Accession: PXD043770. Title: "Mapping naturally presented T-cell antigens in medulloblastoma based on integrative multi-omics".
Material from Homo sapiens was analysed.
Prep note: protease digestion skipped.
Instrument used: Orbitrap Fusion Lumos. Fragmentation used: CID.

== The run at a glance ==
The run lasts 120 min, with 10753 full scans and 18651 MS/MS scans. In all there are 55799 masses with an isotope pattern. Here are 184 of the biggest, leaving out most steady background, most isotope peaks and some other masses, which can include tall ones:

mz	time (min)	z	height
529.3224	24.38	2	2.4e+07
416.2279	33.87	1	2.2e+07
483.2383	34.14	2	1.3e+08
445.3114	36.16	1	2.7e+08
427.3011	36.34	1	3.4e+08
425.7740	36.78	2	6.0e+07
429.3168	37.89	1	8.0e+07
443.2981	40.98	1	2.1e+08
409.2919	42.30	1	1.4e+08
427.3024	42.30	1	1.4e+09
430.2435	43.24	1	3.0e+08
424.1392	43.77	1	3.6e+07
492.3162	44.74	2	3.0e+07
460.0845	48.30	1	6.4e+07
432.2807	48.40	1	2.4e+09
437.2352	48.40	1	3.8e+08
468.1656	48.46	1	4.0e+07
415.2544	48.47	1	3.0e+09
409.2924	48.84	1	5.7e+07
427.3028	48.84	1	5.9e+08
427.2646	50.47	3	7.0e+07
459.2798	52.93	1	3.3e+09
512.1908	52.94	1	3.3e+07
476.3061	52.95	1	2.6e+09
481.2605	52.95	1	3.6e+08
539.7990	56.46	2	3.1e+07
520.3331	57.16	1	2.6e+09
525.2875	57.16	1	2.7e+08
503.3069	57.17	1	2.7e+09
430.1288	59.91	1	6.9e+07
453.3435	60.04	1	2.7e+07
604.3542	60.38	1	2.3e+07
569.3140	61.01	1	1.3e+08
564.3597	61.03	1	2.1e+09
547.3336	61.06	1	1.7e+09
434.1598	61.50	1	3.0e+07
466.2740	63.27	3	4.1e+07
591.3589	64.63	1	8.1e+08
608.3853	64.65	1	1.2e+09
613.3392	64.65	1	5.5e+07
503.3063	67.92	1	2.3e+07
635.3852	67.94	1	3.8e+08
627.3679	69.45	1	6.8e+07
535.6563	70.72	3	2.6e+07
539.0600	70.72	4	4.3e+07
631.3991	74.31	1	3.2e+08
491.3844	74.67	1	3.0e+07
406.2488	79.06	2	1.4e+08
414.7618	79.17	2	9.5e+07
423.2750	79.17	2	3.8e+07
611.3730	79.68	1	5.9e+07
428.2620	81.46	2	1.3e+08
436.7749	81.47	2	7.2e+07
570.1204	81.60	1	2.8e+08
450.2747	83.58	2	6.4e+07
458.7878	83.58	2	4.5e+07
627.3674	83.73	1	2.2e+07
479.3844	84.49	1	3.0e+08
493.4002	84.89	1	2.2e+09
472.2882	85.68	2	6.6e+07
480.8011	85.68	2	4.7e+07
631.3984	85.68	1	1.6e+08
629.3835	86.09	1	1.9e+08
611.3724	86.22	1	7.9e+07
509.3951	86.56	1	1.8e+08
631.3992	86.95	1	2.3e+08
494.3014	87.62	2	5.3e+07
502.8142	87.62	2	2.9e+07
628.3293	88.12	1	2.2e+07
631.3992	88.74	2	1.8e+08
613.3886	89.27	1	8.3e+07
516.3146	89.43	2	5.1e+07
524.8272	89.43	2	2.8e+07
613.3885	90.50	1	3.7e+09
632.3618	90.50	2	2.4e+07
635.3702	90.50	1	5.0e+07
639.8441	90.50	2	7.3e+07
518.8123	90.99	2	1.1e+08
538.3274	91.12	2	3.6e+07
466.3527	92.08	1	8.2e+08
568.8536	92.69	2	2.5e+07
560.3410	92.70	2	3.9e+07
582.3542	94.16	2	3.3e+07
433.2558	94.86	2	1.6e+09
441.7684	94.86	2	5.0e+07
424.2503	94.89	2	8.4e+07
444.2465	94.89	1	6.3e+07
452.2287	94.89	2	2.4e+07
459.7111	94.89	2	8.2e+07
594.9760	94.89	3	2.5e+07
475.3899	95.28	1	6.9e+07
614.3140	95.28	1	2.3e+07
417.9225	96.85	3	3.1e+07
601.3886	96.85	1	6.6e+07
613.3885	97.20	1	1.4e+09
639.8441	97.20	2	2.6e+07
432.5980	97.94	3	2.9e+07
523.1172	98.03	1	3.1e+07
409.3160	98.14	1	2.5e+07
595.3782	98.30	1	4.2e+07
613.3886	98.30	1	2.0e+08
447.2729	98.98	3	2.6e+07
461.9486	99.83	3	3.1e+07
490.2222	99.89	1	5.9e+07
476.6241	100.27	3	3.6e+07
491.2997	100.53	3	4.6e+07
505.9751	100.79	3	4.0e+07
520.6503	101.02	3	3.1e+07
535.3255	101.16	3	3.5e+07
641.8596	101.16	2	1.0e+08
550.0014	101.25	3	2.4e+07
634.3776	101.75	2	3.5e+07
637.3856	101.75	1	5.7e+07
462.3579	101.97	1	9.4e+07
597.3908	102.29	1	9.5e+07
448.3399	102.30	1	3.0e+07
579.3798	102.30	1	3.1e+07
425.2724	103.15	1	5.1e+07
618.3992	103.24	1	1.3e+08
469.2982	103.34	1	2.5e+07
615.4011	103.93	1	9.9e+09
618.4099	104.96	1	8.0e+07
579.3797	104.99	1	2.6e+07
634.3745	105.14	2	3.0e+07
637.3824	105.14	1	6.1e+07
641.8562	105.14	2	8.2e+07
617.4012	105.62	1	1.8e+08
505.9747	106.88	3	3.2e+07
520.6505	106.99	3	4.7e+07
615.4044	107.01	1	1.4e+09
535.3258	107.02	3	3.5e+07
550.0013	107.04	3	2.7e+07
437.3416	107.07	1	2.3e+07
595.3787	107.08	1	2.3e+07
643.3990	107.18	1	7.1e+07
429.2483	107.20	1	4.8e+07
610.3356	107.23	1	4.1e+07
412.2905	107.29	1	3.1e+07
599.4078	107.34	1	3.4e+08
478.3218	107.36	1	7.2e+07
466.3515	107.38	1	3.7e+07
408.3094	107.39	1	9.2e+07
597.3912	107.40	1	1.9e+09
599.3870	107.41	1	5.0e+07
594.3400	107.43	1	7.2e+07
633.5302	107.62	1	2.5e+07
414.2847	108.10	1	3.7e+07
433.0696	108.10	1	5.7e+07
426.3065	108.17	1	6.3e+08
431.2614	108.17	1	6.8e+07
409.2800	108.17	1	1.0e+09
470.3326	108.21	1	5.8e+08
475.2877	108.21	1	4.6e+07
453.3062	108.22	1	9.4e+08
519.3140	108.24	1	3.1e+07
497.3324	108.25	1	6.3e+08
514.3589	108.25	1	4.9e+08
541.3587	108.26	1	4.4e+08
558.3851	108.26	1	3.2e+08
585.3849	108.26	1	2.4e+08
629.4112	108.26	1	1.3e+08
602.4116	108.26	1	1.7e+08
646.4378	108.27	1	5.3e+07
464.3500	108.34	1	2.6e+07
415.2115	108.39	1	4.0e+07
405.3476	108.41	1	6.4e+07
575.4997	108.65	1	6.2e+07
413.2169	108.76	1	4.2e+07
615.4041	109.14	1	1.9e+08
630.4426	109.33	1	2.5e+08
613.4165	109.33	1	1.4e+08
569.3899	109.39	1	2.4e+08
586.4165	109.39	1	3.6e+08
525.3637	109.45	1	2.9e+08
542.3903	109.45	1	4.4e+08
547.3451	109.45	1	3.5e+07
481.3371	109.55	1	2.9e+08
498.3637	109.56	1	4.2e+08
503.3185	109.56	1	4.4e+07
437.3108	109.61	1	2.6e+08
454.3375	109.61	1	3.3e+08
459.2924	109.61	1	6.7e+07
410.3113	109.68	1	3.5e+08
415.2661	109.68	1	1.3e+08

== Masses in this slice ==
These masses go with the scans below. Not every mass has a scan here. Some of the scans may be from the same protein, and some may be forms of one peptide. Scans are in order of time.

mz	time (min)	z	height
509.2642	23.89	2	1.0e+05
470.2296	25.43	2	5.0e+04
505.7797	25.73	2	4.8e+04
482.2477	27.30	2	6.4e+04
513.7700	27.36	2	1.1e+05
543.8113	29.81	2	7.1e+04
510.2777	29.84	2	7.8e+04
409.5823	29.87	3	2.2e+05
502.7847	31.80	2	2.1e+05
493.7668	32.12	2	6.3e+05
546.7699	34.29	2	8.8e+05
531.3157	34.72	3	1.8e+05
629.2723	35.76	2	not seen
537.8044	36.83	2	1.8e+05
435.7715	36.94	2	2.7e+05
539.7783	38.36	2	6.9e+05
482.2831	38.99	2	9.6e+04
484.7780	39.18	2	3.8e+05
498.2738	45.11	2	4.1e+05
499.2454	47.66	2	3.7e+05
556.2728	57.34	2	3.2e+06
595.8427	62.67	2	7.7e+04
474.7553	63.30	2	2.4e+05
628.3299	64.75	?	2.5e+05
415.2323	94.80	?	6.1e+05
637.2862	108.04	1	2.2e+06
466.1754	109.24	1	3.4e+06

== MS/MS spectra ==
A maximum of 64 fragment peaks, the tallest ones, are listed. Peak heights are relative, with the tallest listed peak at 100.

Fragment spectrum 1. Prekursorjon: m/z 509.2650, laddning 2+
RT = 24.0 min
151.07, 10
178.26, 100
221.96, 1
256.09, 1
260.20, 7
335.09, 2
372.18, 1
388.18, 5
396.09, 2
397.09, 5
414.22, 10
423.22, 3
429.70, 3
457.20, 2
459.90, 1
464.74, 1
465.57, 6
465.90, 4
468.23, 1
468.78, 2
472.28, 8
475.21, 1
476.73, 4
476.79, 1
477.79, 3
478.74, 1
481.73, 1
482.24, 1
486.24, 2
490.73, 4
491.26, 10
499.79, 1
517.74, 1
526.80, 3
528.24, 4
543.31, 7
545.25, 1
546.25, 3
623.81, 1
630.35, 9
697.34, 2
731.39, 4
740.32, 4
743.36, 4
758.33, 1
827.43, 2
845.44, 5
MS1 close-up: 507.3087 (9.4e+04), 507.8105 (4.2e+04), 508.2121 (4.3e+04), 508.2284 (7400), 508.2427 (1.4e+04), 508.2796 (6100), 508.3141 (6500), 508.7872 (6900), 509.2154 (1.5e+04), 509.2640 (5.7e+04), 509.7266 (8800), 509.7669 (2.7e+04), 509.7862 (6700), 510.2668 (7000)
Matched peaks: y2 (260.20), y4 (472.28), y5 (543.31), y6 (630.35), y7 (731.39), y8 (845.44), y8^2 (423.22), b4 (388.18), b5 (475.21), b6 (546.25), b8 (758.33), y8-18 (827.43), y8-18^2 (414.22), y9-18^2 (464.74), b5-18 (457.20), b6-18 (528.24), b8-18 (740.32)
Possible sequences: {"ATNTSAPDLK": "99%"}

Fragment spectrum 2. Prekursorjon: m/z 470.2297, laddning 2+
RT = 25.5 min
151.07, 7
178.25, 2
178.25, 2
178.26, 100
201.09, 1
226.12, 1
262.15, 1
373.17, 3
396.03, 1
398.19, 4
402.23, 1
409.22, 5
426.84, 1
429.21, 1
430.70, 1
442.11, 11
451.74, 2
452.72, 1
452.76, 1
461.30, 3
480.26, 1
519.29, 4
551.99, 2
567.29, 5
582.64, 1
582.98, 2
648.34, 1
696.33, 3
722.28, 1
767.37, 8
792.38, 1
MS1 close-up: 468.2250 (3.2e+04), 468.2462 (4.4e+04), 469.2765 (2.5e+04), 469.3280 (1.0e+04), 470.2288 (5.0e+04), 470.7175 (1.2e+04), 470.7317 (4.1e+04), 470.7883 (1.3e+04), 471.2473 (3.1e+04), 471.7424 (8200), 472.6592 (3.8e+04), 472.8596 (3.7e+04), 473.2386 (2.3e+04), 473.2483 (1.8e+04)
Matched peaks: y2 (262.15), y3 (409.22), y4 (480.26), y5 (567.29), y6 (696.33), y7 (767.37), b4 (373.17), b3-18 (226.12)
Possible sequences: {"TAAESAFSR": "90%"}

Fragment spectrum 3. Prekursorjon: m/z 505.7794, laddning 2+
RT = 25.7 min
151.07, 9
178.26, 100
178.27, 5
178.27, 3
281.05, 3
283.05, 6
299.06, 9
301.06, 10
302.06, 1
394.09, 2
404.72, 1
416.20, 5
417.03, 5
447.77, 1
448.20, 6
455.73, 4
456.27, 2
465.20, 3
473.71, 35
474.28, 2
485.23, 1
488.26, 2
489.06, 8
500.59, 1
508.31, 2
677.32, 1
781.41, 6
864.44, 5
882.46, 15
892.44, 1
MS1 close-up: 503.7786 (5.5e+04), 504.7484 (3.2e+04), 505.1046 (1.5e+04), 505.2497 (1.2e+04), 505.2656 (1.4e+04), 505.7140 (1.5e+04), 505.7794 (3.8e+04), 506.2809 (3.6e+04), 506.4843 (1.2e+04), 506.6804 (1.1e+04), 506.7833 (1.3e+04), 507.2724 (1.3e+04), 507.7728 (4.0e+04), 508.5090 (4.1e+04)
Matched peaks: y4 (508.31), y7 (781.41), y8 (882.46), b8 (864.44), b5-18 (485.23)
Possible sequences: {"KTASDFITK": "90%"}

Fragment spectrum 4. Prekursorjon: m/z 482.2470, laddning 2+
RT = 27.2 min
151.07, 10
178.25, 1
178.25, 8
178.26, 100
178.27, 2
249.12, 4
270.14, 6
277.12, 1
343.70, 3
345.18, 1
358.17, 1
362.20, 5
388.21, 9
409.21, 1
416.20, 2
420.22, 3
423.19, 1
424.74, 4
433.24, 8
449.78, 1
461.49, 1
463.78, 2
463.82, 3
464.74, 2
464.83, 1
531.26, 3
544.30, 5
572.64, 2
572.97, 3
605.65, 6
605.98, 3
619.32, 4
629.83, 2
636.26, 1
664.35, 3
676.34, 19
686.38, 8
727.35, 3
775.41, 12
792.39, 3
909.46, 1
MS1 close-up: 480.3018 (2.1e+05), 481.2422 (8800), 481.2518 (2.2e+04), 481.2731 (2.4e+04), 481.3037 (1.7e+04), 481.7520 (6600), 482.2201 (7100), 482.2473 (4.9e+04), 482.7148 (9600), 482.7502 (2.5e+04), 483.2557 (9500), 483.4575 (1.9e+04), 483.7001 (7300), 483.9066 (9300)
Matched peaks: y3 (362.20), y4 (433.24), y5 (619.32), y6 (676.34), y7 (775.41), y7^2 (388.21), b4 (345.18), b5 (531.26), b3-18 (270.14)
Possible sequences: {"STVGWASQK": "99%"}

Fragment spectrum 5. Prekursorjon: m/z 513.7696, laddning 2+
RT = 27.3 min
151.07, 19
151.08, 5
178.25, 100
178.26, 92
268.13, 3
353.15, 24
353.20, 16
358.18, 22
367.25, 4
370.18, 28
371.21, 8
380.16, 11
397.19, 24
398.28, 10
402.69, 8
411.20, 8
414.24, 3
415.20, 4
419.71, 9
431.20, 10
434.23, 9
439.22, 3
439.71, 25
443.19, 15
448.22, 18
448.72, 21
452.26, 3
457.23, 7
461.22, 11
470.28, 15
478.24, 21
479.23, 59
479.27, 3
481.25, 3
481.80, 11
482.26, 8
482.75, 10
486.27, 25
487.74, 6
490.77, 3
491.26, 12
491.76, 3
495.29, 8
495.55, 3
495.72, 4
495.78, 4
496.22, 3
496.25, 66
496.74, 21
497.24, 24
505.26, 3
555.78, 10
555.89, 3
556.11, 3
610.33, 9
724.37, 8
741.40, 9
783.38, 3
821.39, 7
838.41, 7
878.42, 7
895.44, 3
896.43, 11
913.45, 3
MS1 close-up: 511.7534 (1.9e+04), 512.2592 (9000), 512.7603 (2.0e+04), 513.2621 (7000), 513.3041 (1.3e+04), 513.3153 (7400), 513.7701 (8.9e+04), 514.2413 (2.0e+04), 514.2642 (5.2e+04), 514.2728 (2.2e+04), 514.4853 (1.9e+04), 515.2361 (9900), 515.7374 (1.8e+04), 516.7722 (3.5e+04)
Matched peaks: y8 (913.45), y8^2 (457.23), b3 (367.25), b5 (610.33), b6 (724.37), b7 (838.41), b7^2 (419.71), b8 (895.44), b8^2 (448.22), y8-17 (896.43), y8-17^2 (448.72), b7-17 (821.39), b7-17^2 (411.20), b8-17 (878.42), b8-18^2 (439.22), b8-17^2 (439.71), p-17^2 (505.26)
Possible sequences: {"LPRDQNNGL": "99%"}

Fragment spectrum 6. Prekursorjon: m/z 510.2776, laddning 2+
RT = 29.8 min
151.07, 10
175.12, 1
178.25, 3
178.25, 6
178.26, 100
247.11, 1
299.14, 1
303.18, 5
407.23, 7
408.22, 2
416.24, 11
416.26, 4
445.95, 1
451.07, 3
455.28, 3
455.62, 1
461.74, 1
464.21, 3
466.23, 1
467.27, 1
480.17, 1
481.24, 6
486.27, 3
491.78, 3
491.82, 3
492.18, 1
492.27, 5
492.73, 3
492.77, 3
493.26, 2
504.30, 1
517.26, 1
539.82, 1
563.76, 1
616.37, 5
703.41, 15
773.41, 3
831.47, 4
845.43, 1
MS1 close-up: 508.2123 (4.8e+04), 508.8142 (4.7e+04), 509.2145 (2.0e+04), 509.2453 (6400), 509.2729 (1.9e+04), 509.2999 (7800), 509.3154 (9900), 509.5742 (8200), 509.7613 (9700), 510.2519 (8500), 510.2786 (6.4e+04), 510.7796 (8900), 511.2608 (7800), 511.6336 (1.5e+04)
Matched peaks: y1 (175.12), y2 (303.18), y3 (416.26), y5 (616.37), y6 (703.41), y7 (831.47), y7^2 (416.24), b5 (517.26), b8 (845.43), y4-17 (486.27), y7-18^2 (407.23), b3-18 (299.14)
Possible sequences: {"STQSLSLQR": "99%"}

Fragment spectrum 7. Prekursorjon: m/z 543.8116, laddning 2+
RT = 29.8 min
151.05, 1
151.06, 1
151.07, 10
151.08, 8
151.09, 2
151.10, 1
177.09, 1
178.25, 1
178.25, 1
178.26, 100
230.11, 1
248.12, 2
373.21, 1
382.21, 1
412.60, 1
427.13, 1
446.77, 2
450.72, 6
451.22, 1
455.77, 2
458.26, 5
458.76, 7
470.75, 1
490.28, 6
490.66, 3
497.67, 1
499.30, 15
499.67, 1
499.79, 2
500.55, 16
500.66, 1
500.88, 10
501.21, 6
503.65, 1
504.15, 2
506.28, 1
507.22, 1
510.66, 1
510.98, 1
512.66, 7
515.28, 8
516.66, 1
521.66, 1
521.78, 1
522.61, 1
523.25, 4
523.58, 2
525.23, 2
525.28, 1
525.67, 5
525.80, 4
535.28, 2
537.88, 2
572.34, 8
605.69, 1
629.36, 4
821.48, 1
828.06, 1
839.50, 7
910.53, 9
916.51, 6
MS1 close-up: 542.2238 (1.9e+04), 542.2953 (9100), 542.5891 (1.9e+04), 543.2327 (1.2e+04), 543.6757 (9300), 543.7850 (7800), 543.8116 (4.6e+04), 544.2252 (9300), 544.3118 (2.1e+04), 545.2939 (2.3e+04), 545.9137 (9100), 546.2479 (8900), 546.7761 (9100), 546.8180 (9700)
Matched peaks: y2 (177.09), y3 (248.12), y5 (458.26), y6 (515.28), y10 (916.51), y10^2 (458.76), b6 (572.34), b7 (629.36), b9 (839.50), b10 (910.53), b10^2 (455.77), y3-18 (230.11), b9-18 (821.48), b10-18^2 (446.77), b11-18^2 (490.28)
Possible sequences: {"AVTKTAGPIASA": "90%"}

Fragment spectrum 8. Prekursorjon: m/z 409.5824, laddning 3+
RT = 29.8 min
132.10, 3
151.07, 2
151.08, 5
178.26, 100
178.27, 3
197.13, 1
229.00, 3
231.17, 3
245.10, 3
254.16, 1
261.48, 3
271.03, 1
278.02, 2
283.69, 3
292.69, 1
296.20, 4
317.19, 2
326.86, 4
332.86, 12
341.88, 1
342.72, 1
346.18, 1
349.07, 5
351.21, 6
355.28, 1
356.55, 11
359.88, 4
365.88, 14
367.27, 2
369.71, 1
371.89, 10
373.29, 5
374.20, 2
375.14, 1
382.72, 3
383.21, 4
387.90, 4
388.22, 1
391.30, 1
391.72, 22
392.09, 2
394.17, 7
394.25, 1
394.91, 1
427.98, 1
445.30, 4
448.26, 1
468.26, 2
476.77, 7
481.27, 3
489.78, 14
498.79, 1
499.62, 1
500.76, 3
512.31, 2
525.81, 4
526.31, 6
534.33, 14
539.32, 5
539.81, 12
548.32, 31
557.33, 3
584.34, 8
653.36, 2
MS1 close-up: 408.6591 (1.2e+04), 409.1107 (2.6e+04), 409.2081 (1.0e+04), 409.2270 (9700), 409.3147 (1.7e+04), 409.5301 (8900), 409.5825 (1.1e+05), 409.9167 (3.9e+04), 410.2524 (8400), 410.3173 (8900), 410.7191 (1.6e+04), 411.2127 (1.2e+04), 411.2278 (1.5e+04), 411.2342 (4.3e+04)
Matched peaks: y1 (132.10), y2 (231.17), y4 (445.30), b2 (254.16), b4^2 (283.69), b6^2 (391.72), b7^2 (448.26), b8^2 (498.79), b9^2 (548.32), b6-18^2 (382.72), b6-17^2 (383.21), b8-18^2 (489.78), b9-18^2 (539.32), b9-17^2 (539.81)
Possible sequences: {"RPRRTDLTVL": "90%"}

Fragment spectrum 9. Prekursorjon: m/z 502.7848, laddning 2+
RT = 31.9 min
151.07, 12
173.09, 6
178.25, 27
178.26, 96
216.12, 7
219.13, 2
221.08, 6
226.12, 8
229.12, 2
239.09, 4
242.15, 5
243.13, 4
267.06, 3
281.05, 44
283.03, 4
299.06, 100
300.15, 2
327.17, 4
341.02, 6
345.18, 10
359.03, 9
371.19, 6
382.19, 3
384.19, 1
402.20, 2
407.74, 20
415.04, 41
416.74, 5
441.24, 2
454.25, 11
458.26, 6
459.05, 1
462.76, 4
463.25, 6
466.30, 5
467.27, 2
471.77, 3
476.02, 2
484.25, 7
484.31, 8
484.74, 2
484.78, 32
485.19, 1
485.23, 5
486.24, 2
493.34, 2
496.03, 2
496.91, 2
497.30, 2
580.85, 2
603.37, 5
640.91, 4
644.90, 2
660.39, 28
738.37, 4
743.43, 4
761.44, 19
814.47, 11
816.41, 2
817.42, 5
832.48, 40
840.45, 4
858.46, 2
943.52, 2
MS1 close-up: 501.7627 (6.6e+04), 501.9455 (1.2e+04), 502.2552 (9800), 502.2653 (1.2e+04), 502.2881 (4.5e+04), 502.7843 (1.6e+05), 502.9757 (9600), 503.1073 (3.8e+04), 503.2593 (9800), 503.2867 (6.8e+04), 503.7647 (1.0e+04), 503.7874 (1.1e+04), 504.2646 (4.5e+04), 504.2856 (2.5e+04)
Matched peaks: y5 (603.37), y6 (660.39), y7 (761.44), y8 (832.48), y8^2 (416.74), y9^2 (467.27), b2 (173.09), b4 (345.18), b5 (402.20), b9 (858.46), y4-18 (484.31), y7-18 (743.43), y8-18 (814.47), y8-18^2 (407.74), y9-18^2 (458.26), b3-18 (226.12), b4-18 (327.17), b5-18 (384.19), b9-18 (840.45)
Possible sequences: {"ATATGTEILK": "99%"}

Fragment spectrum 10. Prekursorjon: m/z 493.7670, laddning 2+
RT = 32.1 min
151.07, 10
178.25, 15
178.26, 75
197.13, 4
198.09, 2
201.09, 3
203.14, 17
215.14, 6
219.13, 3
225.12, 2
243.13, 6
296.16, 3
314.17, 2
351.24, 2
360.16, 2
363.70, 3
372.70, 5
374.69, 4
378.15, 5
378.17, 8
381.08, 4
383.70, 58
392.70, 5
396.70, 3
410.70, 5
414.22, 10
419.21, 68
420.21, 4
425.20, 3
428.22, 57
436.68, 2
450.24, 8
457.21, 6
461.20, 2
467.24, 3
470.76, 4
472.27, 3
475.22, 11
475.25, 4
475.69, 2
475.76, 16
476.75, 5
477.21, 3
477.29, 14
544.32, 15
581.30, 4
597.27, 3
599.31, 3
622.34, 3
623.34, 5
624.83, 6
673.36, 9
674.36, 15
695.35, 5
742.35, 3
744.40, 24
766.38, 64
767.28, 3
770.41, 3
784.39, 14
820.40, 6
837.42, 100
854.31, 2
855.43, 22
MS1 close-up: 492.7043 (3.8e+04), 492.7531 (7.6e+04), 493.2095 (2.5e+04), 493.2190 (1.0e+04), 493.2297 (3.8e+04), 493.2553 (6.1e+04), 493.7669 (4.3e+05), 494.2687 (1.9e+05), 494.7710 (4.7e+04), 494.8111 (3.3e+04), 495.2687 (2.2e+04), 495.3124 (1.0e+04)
Matched peaks: y2 (203.14), y5 (544.32), y6 (673.36), y7 (744.40), y7^2 (372.70), b2 (243.13), b3 (314.17), b5 (599.31), b7 (784.39), b7^2 (392.70), b8 (855.43), b8^2 (428.22), y7-18^2 (363.70), b2-18 (225.12), b3-18 (296.16), b4-18 (425.20), b5-18 (581.30), b6-18 (695.35), b7-18 (766.38), b7-18^2 (383.70), b8-18 (837.42), b8-18^2 (419.21), a2 (215.14), int. AE (201.09)
Possible sequences: {"ELAERNAAL": "99%"}

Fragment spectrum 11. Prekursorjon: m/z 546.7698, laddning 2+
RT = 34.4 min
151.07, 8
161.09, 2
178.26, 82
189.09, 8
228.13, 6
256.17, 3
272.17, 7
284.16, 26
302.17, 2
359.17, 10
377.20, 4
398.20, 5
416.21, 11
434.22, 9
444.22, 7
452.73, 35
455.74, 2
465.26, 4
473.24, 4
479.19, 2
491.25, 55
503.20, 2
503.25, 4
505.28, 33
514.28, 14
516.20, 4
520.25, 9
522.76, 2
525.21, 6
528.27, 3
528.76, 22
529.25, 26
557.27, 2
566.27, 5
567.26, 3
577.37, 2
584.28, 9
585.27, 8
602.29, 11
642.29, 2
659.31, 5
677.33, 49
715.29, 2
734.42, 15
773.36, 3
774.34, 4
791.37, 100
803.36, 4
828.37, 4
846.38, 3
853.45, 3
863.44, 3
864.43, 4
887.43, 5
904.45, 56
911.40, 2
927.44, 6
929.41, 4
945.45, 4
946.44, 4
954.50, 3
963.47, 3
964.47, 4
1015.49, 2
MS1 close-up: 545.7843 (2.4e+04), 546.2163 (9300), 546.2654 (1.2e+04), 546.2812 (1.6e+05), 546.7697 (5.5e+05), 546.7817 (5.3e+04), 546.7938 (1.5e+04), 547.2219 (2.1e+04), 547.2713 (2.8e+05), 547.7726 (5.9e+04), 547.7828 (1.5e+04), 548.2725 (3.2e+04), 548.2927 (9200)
Matched peaks: y3 (377.20), y4 (434.22), y5 (491.25), y6 (677.33), y7 (791.37), y8 (904.45), y8^2 (452.73), y9^2 (503.25), b2 (189.09), b3 (302.17), b4 (416.21), b5 (602.29), b6 (659.31), y5-18 (473.24), y7-18 (773.36), y7-17 (774.34), y8-17 (887.43), y8-17^2 (444.22), b3-18 (284.16), b4-18 (398.20), b5-18 (584.28), b5-17 (585.27), b6-17 (642.29), a2 (161.09), int. IN (228.13)
Possible sequences: {"STINWGGTEK": "99%"}
Likely also present: HTM(ox)EFALVK/2 at m/z 546.28, with y5 (577.37), b7 (846.38), y7 (853.45), b8 (945.45), y8 (954.50)

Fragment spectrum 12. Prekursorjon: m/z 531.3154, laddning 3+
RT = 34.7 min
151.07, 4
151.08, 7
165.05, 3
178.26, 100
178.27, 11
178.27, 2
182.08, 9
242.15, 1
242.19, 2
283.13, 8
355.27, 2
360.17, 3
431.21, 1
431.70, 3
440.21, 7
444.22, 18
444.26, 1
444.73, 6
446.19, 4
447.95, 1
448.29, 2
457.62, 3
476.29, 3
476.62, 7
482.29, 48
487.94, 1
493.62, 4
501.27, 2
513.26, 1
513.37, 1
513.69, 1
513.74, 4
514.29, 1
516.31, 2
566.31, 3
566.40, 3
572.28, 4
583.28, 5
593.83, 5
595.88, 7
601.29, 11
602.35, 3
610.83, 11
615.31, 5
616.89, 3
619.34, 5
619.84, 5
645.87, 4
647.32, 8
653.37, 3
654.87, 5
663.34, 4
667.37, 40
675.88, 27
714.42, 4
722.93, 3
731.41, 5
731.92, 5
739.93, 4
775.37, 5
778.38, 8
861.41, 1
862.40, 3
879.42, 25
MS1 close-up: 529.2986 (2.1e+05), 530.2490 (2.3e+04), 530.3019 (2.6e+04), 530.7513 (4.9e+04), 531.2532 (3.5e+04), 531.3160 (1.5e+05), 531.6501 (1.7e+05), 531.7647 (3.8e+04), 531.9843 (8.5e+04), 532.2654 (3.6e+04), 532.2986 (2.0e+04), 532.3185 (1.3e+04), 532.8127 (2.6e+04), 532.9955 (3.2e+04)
Matched peaks: y3 (360.17), y5 (663.34), y9^2 (619.34), y10^2 (675.88), y11^2 (739.93), y11^3 (493.62), b2 (242.19), b3 (355.27), b9^2 (616.89), y9-17^2 (610.83), y10-17^2 (667.37), y11-17^2 (731.41), y9^2 13C (619.84), y11-17^2 13C (731.92)
Possible sequences: {"LKIVYRRFRHGF": "90%"}

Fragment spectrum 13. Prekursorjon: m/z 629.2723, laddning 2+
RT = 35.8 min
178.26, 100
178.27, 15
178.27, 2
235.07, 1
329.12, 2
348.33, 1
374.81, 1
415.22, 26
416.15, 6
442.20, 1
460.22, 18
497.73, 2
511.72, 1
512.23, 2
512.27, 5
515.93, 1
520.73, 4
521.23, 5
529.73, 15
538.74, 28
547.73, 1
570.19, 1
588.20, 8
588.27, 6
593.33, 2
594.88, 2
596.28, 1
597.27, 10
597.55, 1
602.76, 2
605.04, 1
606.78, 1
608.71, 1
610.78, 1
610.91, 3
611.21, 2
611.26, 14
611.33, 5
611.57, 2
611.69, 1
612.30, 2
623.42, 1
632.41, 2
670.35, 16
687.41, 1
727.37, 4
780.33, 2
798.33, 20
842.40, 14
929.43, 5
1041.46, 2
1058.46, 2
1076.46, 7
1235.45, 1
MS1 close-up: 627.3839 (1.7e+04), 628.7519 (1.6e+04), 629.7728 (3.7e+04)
Matched peaks: y2 (329.12), y3 (416.15), y5 (588.20), y7 (798.33), y9 (1041.46), y9^2 (521.23), b4 (460.22), b6 (670.35), b7 (727.37), b8 (842.40), b9 (929.43), b10 (1076.46), b10^2 (538.74), y5-18 (570.19), y7-18 (780.33), y9-18^2 (512.23), b4-18 (442.20), b10-18 (1058.46), b10-18^2 (529.73), p-64^2 (597.27), int. SM(ox) (235.07)
Possible sequences: {"DTSRPLGDSM(ox)Y": "99%"}

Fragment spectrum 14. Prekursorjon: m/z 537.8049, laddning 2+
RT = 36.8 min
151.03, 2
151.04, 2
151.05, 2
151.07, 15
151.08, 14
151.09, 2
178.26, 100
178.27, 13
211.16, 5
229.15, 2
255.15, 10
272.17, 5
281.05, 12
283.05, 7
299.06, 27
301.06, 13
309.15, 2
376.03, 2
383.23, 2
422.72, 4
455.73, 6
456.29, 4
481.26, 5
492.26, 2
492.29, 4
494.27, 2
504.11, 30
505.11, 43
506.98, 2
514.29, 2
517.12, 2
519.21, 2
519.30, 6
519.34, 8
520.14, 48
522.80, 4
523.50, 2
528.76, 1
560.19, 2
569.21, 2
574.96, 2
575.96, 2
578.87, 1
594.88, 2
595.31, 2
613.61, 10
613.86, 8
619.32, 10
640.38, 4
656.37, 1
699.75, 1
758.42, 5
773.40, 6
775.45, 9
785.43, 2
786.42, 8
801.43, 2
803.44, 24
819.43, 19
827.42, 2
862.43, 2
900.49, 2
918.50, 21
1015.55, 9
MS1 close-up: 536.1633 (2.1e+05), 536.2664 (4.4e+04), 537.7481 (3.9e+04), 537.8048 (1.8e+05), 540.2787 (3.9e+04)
Matched peaks: y2 (272.17), y5 (619.32), y7 (819.43), y8 (918.50), b4 (456.29), b6 (640.38), b7 (803.44), b8 (900.49), y2-17 (255.15), y7-18 (801.43), b7-18 (785.43), b7-17 (786.42), a7 (775.45)
Possible sequences: {"RVSLPSYPR": "99%"}

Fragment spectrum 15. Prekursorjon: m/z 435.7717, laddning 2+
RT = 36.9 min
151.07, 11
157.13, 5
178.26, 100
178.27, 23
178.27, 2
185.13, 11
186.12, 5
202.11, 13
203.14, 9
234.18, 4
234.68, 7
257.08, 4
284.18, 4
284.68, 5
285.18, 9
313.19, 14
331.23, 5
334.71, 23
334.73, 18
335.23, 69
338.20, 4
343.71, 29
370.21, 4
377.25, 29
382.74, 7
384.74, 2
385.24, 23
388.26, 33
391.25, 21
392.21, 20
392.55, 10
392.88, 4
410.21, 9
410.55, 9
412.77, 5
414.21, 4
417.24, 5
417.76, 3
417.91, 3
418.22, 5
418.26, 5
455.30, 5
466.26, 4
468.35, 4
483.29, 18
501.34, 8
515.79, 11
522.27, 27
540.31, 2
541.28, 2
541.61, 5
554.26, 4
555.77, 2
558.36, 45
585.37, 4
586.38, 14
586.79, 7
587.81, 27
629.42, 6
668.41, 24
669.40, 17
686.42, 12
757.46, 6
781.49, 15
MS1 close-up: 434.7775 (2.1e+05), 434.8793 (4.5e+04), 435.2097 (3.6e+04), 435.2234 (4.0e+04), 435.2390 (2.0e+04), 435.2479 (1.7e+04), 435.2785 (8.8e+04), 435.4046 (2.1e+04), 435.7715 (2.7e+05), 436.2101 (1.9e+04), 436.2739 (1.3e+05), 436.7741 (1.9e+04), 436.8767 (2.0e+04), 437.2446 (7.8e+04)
Matched peaks: y2 (203.14), y3 (331.23), y4 (388.26), y5 (501.34), y6 (558.36), y7 (686.42), y7^2 (343.71), y8 (757.46), b2 (185.13), b3 (313.19), b4 (370.21), b5 (483.29), b6 (540.31), b7 (668.41), b7^2 (334.71), b8 (781.49), b8^2 (391.25), y7-17 (669.40), b5-17 (466.26), b8-17^2 (382.74), a2 (157.13), a5 (455.30)
Possible sequences: {"IAQGIGKLA": "90%"}

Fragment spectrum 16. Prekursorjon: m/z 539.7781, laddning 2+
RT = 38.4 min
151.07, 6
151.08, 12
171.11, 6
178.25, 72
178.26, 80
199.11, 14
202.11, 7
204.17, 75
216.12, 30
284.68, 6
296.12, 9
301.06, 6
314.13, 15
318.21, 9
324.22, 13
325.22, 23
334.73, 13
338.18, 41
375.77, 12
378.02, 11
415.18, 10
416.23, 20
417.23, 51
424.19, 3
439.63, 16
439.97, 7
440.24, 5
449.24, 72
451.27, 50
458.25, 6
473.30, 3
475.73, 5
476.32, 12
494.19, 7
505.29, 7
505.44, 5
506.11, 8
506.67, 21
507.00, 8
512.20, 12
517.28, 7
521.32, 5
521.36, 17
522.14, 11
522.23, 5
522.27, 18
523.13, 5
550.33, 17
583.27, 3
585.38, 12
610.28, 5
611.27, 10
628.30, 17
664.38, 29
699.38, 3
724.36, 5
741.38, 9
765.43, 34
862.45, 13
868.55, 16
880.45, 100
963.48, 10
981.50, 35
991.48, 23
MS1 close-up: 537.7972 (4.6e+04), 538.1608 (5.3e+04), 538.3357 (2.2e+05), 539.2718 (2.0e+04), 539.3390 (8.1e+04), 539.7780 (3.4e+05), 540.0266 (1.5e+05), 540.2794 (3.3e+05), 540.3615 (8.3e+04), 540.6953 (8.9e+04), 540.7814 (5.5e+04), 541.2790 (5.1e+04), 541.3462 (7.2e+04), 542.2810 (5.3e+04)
Matched peaks: y2 (338.18), y3 (451.27), y4 (550.33), y5 (664.38), y6 (765.43), y7 (880.45), y8 (981.50), b2 (199.11), b3 (314.13), b4 (415.18), b6 (628.30), b7 (741.38), b8^2 (449.24), y7-18 (862.45), y8-18 (963.48), b3-18 (296.12), b5-17 (512.20), b6-18 (610.28), b6-17 (611.27), b7-17 (724.36), b8-18^2 (440.24), a2 (171.11)
Possible sequences: {"PTDTNVIRY": "50%", "PTDTNVLRY": "50%"}
I/L variants: identical fragment masses.

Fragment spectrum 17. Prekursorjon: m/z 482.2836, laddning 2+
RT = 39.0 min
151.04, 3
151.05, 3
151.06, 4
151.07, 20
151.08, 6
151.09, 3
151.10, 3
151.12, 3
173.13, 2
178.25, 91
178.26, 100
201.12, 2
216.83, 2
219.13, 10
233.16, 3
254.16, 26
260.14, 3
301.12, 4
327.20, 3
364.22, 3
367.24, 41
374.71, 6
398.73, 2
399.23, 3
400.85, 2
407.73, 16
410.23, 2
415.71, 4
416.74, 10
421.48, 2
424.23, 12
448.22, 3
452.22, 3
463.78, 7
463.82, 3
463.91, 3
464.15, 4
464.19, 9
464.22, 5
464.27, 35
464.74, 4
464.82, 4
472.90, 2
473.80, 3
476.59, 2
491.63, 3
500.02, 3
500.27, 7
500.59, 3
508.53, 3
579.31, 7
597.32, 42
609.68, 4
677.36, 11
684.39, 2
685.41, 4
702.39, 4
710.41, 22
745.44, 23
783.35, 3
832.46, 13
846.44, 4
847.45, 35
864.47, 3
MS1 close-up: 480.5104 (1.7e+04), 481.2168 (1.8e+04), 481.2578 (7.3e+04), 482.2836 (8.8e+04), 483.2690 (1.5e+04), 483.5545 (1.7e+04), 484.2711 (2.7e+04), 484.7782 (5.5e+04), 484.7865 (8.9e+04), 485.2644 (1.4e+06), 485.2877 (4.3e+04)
Matched peaks: y2 (219.13), y5 (500.27), y6 (597.32), y7 (710.41), b2 (254.16), b3 (367.24), b7 (745.44), b8 (832.46), b8^2 (416.74), y2-18 (201.12), y6-18 (579.31), b7-18^2 (364.22), b8-18^2 (407.73)
Possible sequences: {"RPLPPPSSL": "99%"}

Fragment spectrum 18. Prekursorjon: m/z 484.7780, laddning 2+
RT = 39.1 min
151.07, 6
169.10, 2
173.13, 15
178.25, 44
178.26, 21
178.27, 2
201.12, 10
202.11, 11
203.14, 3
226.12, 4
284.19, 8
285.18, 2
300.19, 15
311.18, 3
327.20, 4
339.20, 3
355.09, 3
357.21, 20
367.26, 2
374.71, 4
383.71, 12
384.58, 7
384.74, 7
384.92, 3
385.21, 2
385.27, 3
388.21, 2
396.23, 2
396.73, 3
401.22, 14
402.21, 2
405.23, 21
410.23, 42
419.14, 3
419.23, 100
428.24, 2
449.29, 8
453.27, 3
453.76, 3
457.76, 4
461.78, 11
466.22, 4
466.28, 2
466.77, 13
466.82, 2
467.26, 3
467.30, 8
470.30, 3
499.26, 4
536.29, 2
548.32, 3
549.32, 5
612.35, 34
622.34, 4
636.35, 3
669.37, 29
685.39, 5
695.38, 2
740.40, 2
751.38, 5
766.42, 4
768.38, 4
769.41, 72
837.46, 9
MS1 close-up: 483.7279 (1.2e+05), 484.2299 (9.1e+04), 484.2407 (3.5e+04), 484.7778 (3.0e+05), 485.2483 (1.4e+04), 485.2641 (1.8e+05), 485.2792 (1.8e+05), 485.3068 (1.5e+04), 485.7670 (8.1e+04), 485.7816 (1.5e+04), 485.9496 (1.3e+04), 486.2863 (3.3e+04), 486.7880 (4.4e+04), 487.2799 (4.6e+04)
Matched peaks: y2 (203.14), y3 (300.19), y4 (357.21), y5 (470.30), b3 (311.18), b5 (499.26), b6 (612.35), b7 (669.37), b8 (766.42), b8^2 (383.71), b9 (837.46), b9^2 (419.23), y4-18 (339.20), b8-18^2 (374.71), b9-18^2 (410.23), int. PA (169.10), int. GPA (226.12)
Possible sequences: {"GPRSTLGPAL": "99%"}

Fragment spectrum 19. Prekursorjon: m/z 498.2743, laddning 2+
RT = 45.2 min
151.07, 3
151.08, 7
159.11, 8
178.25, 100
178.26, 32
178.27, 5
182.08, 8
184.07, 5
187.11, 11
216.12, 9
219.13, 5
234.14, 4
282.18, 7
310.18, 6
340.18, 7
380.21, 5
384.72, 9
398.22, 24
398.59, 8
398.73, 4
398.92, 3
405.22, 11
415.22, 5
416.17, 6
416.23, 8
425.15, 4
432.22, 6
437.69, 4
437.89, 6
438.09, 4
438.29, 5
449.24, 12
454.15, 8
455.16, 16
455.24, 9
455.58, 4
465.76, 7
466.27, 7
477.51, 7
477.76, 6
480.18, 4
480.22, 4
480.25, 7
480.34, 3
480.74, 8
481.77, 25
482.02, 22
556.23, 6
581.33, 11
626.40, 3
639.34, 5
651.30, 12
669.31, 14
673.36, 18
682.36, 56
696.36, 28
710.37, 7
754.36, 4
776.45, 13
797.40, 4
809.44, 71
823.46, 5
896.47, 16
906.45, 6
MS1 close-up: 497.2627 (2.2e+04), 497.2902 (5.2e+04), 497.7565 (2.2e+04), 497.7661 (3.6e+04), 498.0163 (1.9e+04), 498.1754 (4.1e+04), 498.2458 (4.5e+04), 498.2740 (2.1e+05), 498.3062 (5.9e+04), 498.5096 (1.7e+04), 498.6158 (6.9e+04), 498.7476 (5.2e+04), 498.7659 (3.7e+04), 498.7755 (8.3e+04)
Matched peaks: y2 (234.14), y5 (581.33), y6 (696.36), y7 (809.44), y7^2 (405.22), y8 (896.47), b2 (187.11), b4 (415.22), b3-18 (282.18), a2 (159.11)
Possible sequences: {"VSLDYAISK": "99%"}

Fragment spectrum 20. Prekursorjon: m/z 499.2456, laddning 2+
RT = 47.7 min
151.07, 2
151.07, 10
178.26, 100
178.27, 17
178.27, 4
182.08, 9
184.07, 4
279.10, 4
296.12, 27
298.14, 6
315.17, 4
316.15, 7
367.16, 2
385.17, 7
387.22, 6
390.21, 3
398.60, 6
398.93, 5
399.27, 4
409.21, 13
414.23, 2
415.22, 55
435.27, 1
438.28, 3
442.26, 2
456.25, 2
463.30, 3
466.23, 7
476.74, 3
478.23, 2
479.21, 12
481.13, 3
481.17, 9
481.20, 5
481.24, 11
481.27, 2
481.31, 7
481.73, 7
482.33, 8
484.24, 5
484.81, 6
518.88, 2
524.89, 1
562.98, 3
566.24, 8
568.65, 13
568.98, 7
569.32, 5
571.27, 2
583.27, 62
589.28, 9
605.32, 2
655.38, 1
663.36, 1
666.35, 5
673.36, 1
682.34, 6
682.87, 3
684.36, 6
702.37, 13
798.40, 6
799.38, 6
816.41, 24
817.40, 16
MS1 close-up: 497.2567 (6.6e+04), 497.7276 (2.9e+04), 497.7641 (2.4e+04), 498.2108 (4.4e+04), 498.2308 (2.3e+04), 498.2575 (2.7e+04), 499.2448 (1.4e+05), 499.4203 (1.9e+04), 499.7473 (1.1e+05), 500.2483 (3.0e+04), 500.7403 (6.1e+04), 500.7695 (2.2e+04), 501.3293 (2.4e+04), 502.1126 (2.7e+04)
Matched peaks: y1 (182.08), y2 (296.12), y3 (409.21), y5 (583.27), y6 (682.34), b3 (316.15), b4 (415.22), b6 (589.28), b7 (702.37), b8 (816.41), y2-17 (279.10), y4-18 (478.23), y5-17 (566.24), b3-18 (298.14), b5-18 (484.24), b6-18 (571.27), b7-18 (684.36), b8-18 (798.40), b8-17 (799.38), a4 (387.22), int. SLN (315.17)
Possible sequences: {"VSEVSSLNY": "99%"}

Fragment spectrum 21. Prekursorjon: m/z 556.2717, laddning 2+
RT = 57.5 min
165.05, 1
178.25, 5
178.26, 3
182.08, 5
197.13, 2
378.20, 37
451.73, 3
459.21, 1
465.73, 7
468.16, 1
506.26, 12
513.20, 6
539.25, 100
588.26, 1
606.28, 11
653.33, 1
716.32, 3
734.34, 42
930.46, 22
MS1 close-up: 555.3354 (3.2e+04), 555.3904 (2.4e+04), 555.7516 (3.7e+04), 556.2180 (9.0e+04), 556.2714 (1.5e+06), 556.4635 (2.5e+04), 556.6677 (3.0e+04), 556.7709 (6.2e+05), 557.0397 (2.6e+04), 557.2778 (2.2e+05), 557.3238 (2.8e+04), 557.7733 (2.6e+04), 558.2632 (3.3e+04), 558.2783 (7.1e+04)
Matched peaks: y1 (182.08), y3 (378.20), y4 (506.26), y5 (653.33), b4 (459.21), b5 (606.28), b6 (734.34), b8 (930.46), b5-18 (588.26), b6-18 (716.32), int. PV (197.13)
Possible sequences: {"VTEEFQPVY": "99%"}

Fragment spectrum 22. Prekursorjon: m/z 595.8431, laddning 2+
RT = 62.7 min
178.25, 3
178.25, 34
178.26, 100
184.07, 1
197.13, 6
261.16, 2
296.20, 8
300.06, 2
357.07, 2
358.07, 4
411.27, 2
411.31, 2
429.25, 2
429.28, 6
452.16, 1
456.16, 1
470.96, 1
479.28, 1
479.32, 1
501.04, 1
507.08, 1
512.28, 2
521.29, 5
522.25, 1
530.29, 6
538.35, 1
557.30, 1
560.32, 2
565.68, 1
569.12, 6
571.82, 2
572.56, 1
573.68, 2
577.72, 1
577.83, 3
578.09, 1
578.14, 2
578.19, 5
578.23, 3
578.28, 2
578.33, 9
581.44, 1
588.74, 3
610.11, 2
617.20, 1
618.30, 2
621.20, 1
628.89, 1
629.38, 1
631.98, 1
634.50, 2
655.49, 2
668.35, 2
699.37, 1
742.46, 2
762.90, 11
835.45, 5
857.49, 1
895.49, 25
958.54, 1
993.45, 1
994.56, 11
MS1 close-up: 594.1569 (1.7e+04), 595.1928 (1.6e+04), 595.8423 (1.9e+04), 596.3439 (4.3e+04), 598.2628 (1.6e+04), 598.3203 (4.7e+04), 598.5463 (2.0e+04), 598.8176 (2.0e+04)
Matched peaks: y6 (699.37), y8 (895.49), y9 (994.56), b2 (197.13), b3 (296.20), b6 (629.38), b7 (742.46), b8 (857.49), b8^2 (429.25), b9 (958.54), b10^2 (530.29), b10-18^2 (521.29)
Possible sequences: {"PVVPVHLDTTI": "99%"}

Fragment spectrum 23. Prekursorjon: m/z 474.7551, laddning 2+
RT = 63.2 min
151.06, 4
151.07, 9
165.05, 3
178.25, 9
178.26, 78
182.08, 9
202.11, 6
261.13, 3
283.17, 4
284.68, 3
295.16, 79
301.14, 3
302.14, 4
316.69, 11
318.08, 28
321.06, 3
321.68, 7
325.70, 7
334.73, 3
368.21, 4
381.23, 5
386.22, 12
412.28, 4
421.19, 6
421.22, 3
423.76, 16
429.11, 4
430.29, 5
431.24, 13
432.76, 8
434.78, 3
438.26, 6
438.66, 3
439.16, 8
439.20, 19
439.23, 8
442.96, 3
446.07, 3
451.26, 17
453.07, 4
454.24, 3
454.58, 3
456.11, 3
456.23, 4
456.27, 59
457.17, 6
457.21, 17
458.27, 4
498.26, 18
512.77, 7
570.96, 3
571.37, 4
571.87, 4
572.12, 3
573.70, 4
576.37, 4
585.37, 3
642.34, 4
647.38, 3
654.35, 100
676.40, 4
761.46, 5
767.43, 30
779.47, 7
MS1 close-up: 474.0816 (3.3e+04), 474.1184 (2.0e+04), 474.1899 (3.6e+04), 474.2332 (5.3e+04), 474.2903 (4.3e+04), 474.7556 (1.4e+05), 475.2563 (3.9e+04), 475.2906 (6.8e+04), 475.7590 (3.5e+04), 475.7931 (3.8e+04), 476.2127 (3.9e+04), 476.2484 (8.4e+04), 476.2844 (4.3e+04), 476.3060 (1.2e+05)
Matched peaks: y1 (182.08), y2 (295.16), y4 (451.26), y6 (647.38), b5 (498.26), b7 (654.35), b8 (767.43)
Possible sequences: {"VSDPVGVLY": "99%"}

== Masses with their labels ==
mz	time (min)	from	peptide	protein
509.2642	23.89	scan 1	ATNTSAPDLK	MAP4
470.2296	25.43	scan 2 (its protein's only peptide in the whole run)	TAAESAFSR	ZNF618 (rests on one peptide)
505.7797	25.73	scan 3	KTASDFITK	GSN
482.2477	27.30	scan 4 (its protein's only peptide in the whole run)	STVGWASQK	DTL (rests on one peptide)
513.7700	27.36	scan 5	LPRDQNNGL	KIDINS220
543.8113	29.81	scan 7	AVTKTAGPIASA	MAP4
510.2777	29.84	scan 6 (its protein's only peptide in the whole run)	STQSLSLQR	C11orf96 (rests on one peptide)
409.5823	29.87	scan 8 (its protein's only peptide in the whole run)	RPRRTDLTVL	POLR2E (rests on one peptide)
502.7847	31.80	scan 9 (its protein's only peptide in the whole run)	ATATGTEILK	NAE1 (rests on one peptide)
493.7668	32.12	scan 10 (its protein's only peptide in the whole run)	ELAERNAAL	TSC22D4 (rests on one peptide)
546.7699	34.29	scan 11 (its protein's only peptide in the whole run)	STINWGGTEK	AQP4 (rests on one peptide)
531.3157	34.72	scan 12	LKIVYRRFRHGF	RPL37
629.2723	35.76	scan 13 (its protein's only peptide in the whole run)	DTSRPLGDSM(ox)Y	NBR1 (rests on one peptide)
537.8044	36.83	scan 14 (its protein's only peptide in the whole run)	RVSLPSYPR	NCAN (rests on one peptide)
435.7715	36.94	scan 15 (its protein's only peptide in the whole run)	IAQGIGKLA	RPLP2 (rests on one peptide)
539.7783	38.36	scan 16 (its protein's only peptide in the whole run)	PTDTNVIRY (I or L uncertain)	TTC9 (or a close relative) (rests on one peptide)
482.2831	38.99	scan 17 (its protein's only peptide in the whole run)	RPLPPPSSL	RIPOR3 (rests on one peptide)
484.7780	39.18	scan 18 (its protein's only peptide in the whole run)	GPRSTLGPAL	SEC14L5 (rests on one peptide)
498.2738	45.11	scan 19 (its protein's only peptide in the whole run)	VSLDYAISK	ZNF783 (or a close relative) (rests on one peptide)
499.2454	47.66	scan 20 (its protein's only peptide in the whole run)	VSEVSSLNY	RLF (rests on one peptide)
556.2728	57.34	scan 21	VTEEFQPVY	ITGB1
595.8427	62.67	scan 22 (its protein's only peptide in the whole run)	PVVPVHLDTTI	RNASE3 (rests on one peptide)
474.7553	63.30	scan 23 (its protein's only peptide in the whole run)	VSDPVGVLY	JKAMP (rests on one peptide)
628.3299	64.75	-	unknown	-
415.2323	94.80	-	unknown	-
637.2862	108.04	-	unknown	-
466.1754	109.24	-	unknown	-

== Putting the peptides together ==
- Scans 1 and 7: 2 peptides of Microtubule-associated protein 4 (MAP4, P27816). These scans cover residues 924-933 and 973-984 of its 1152 residues.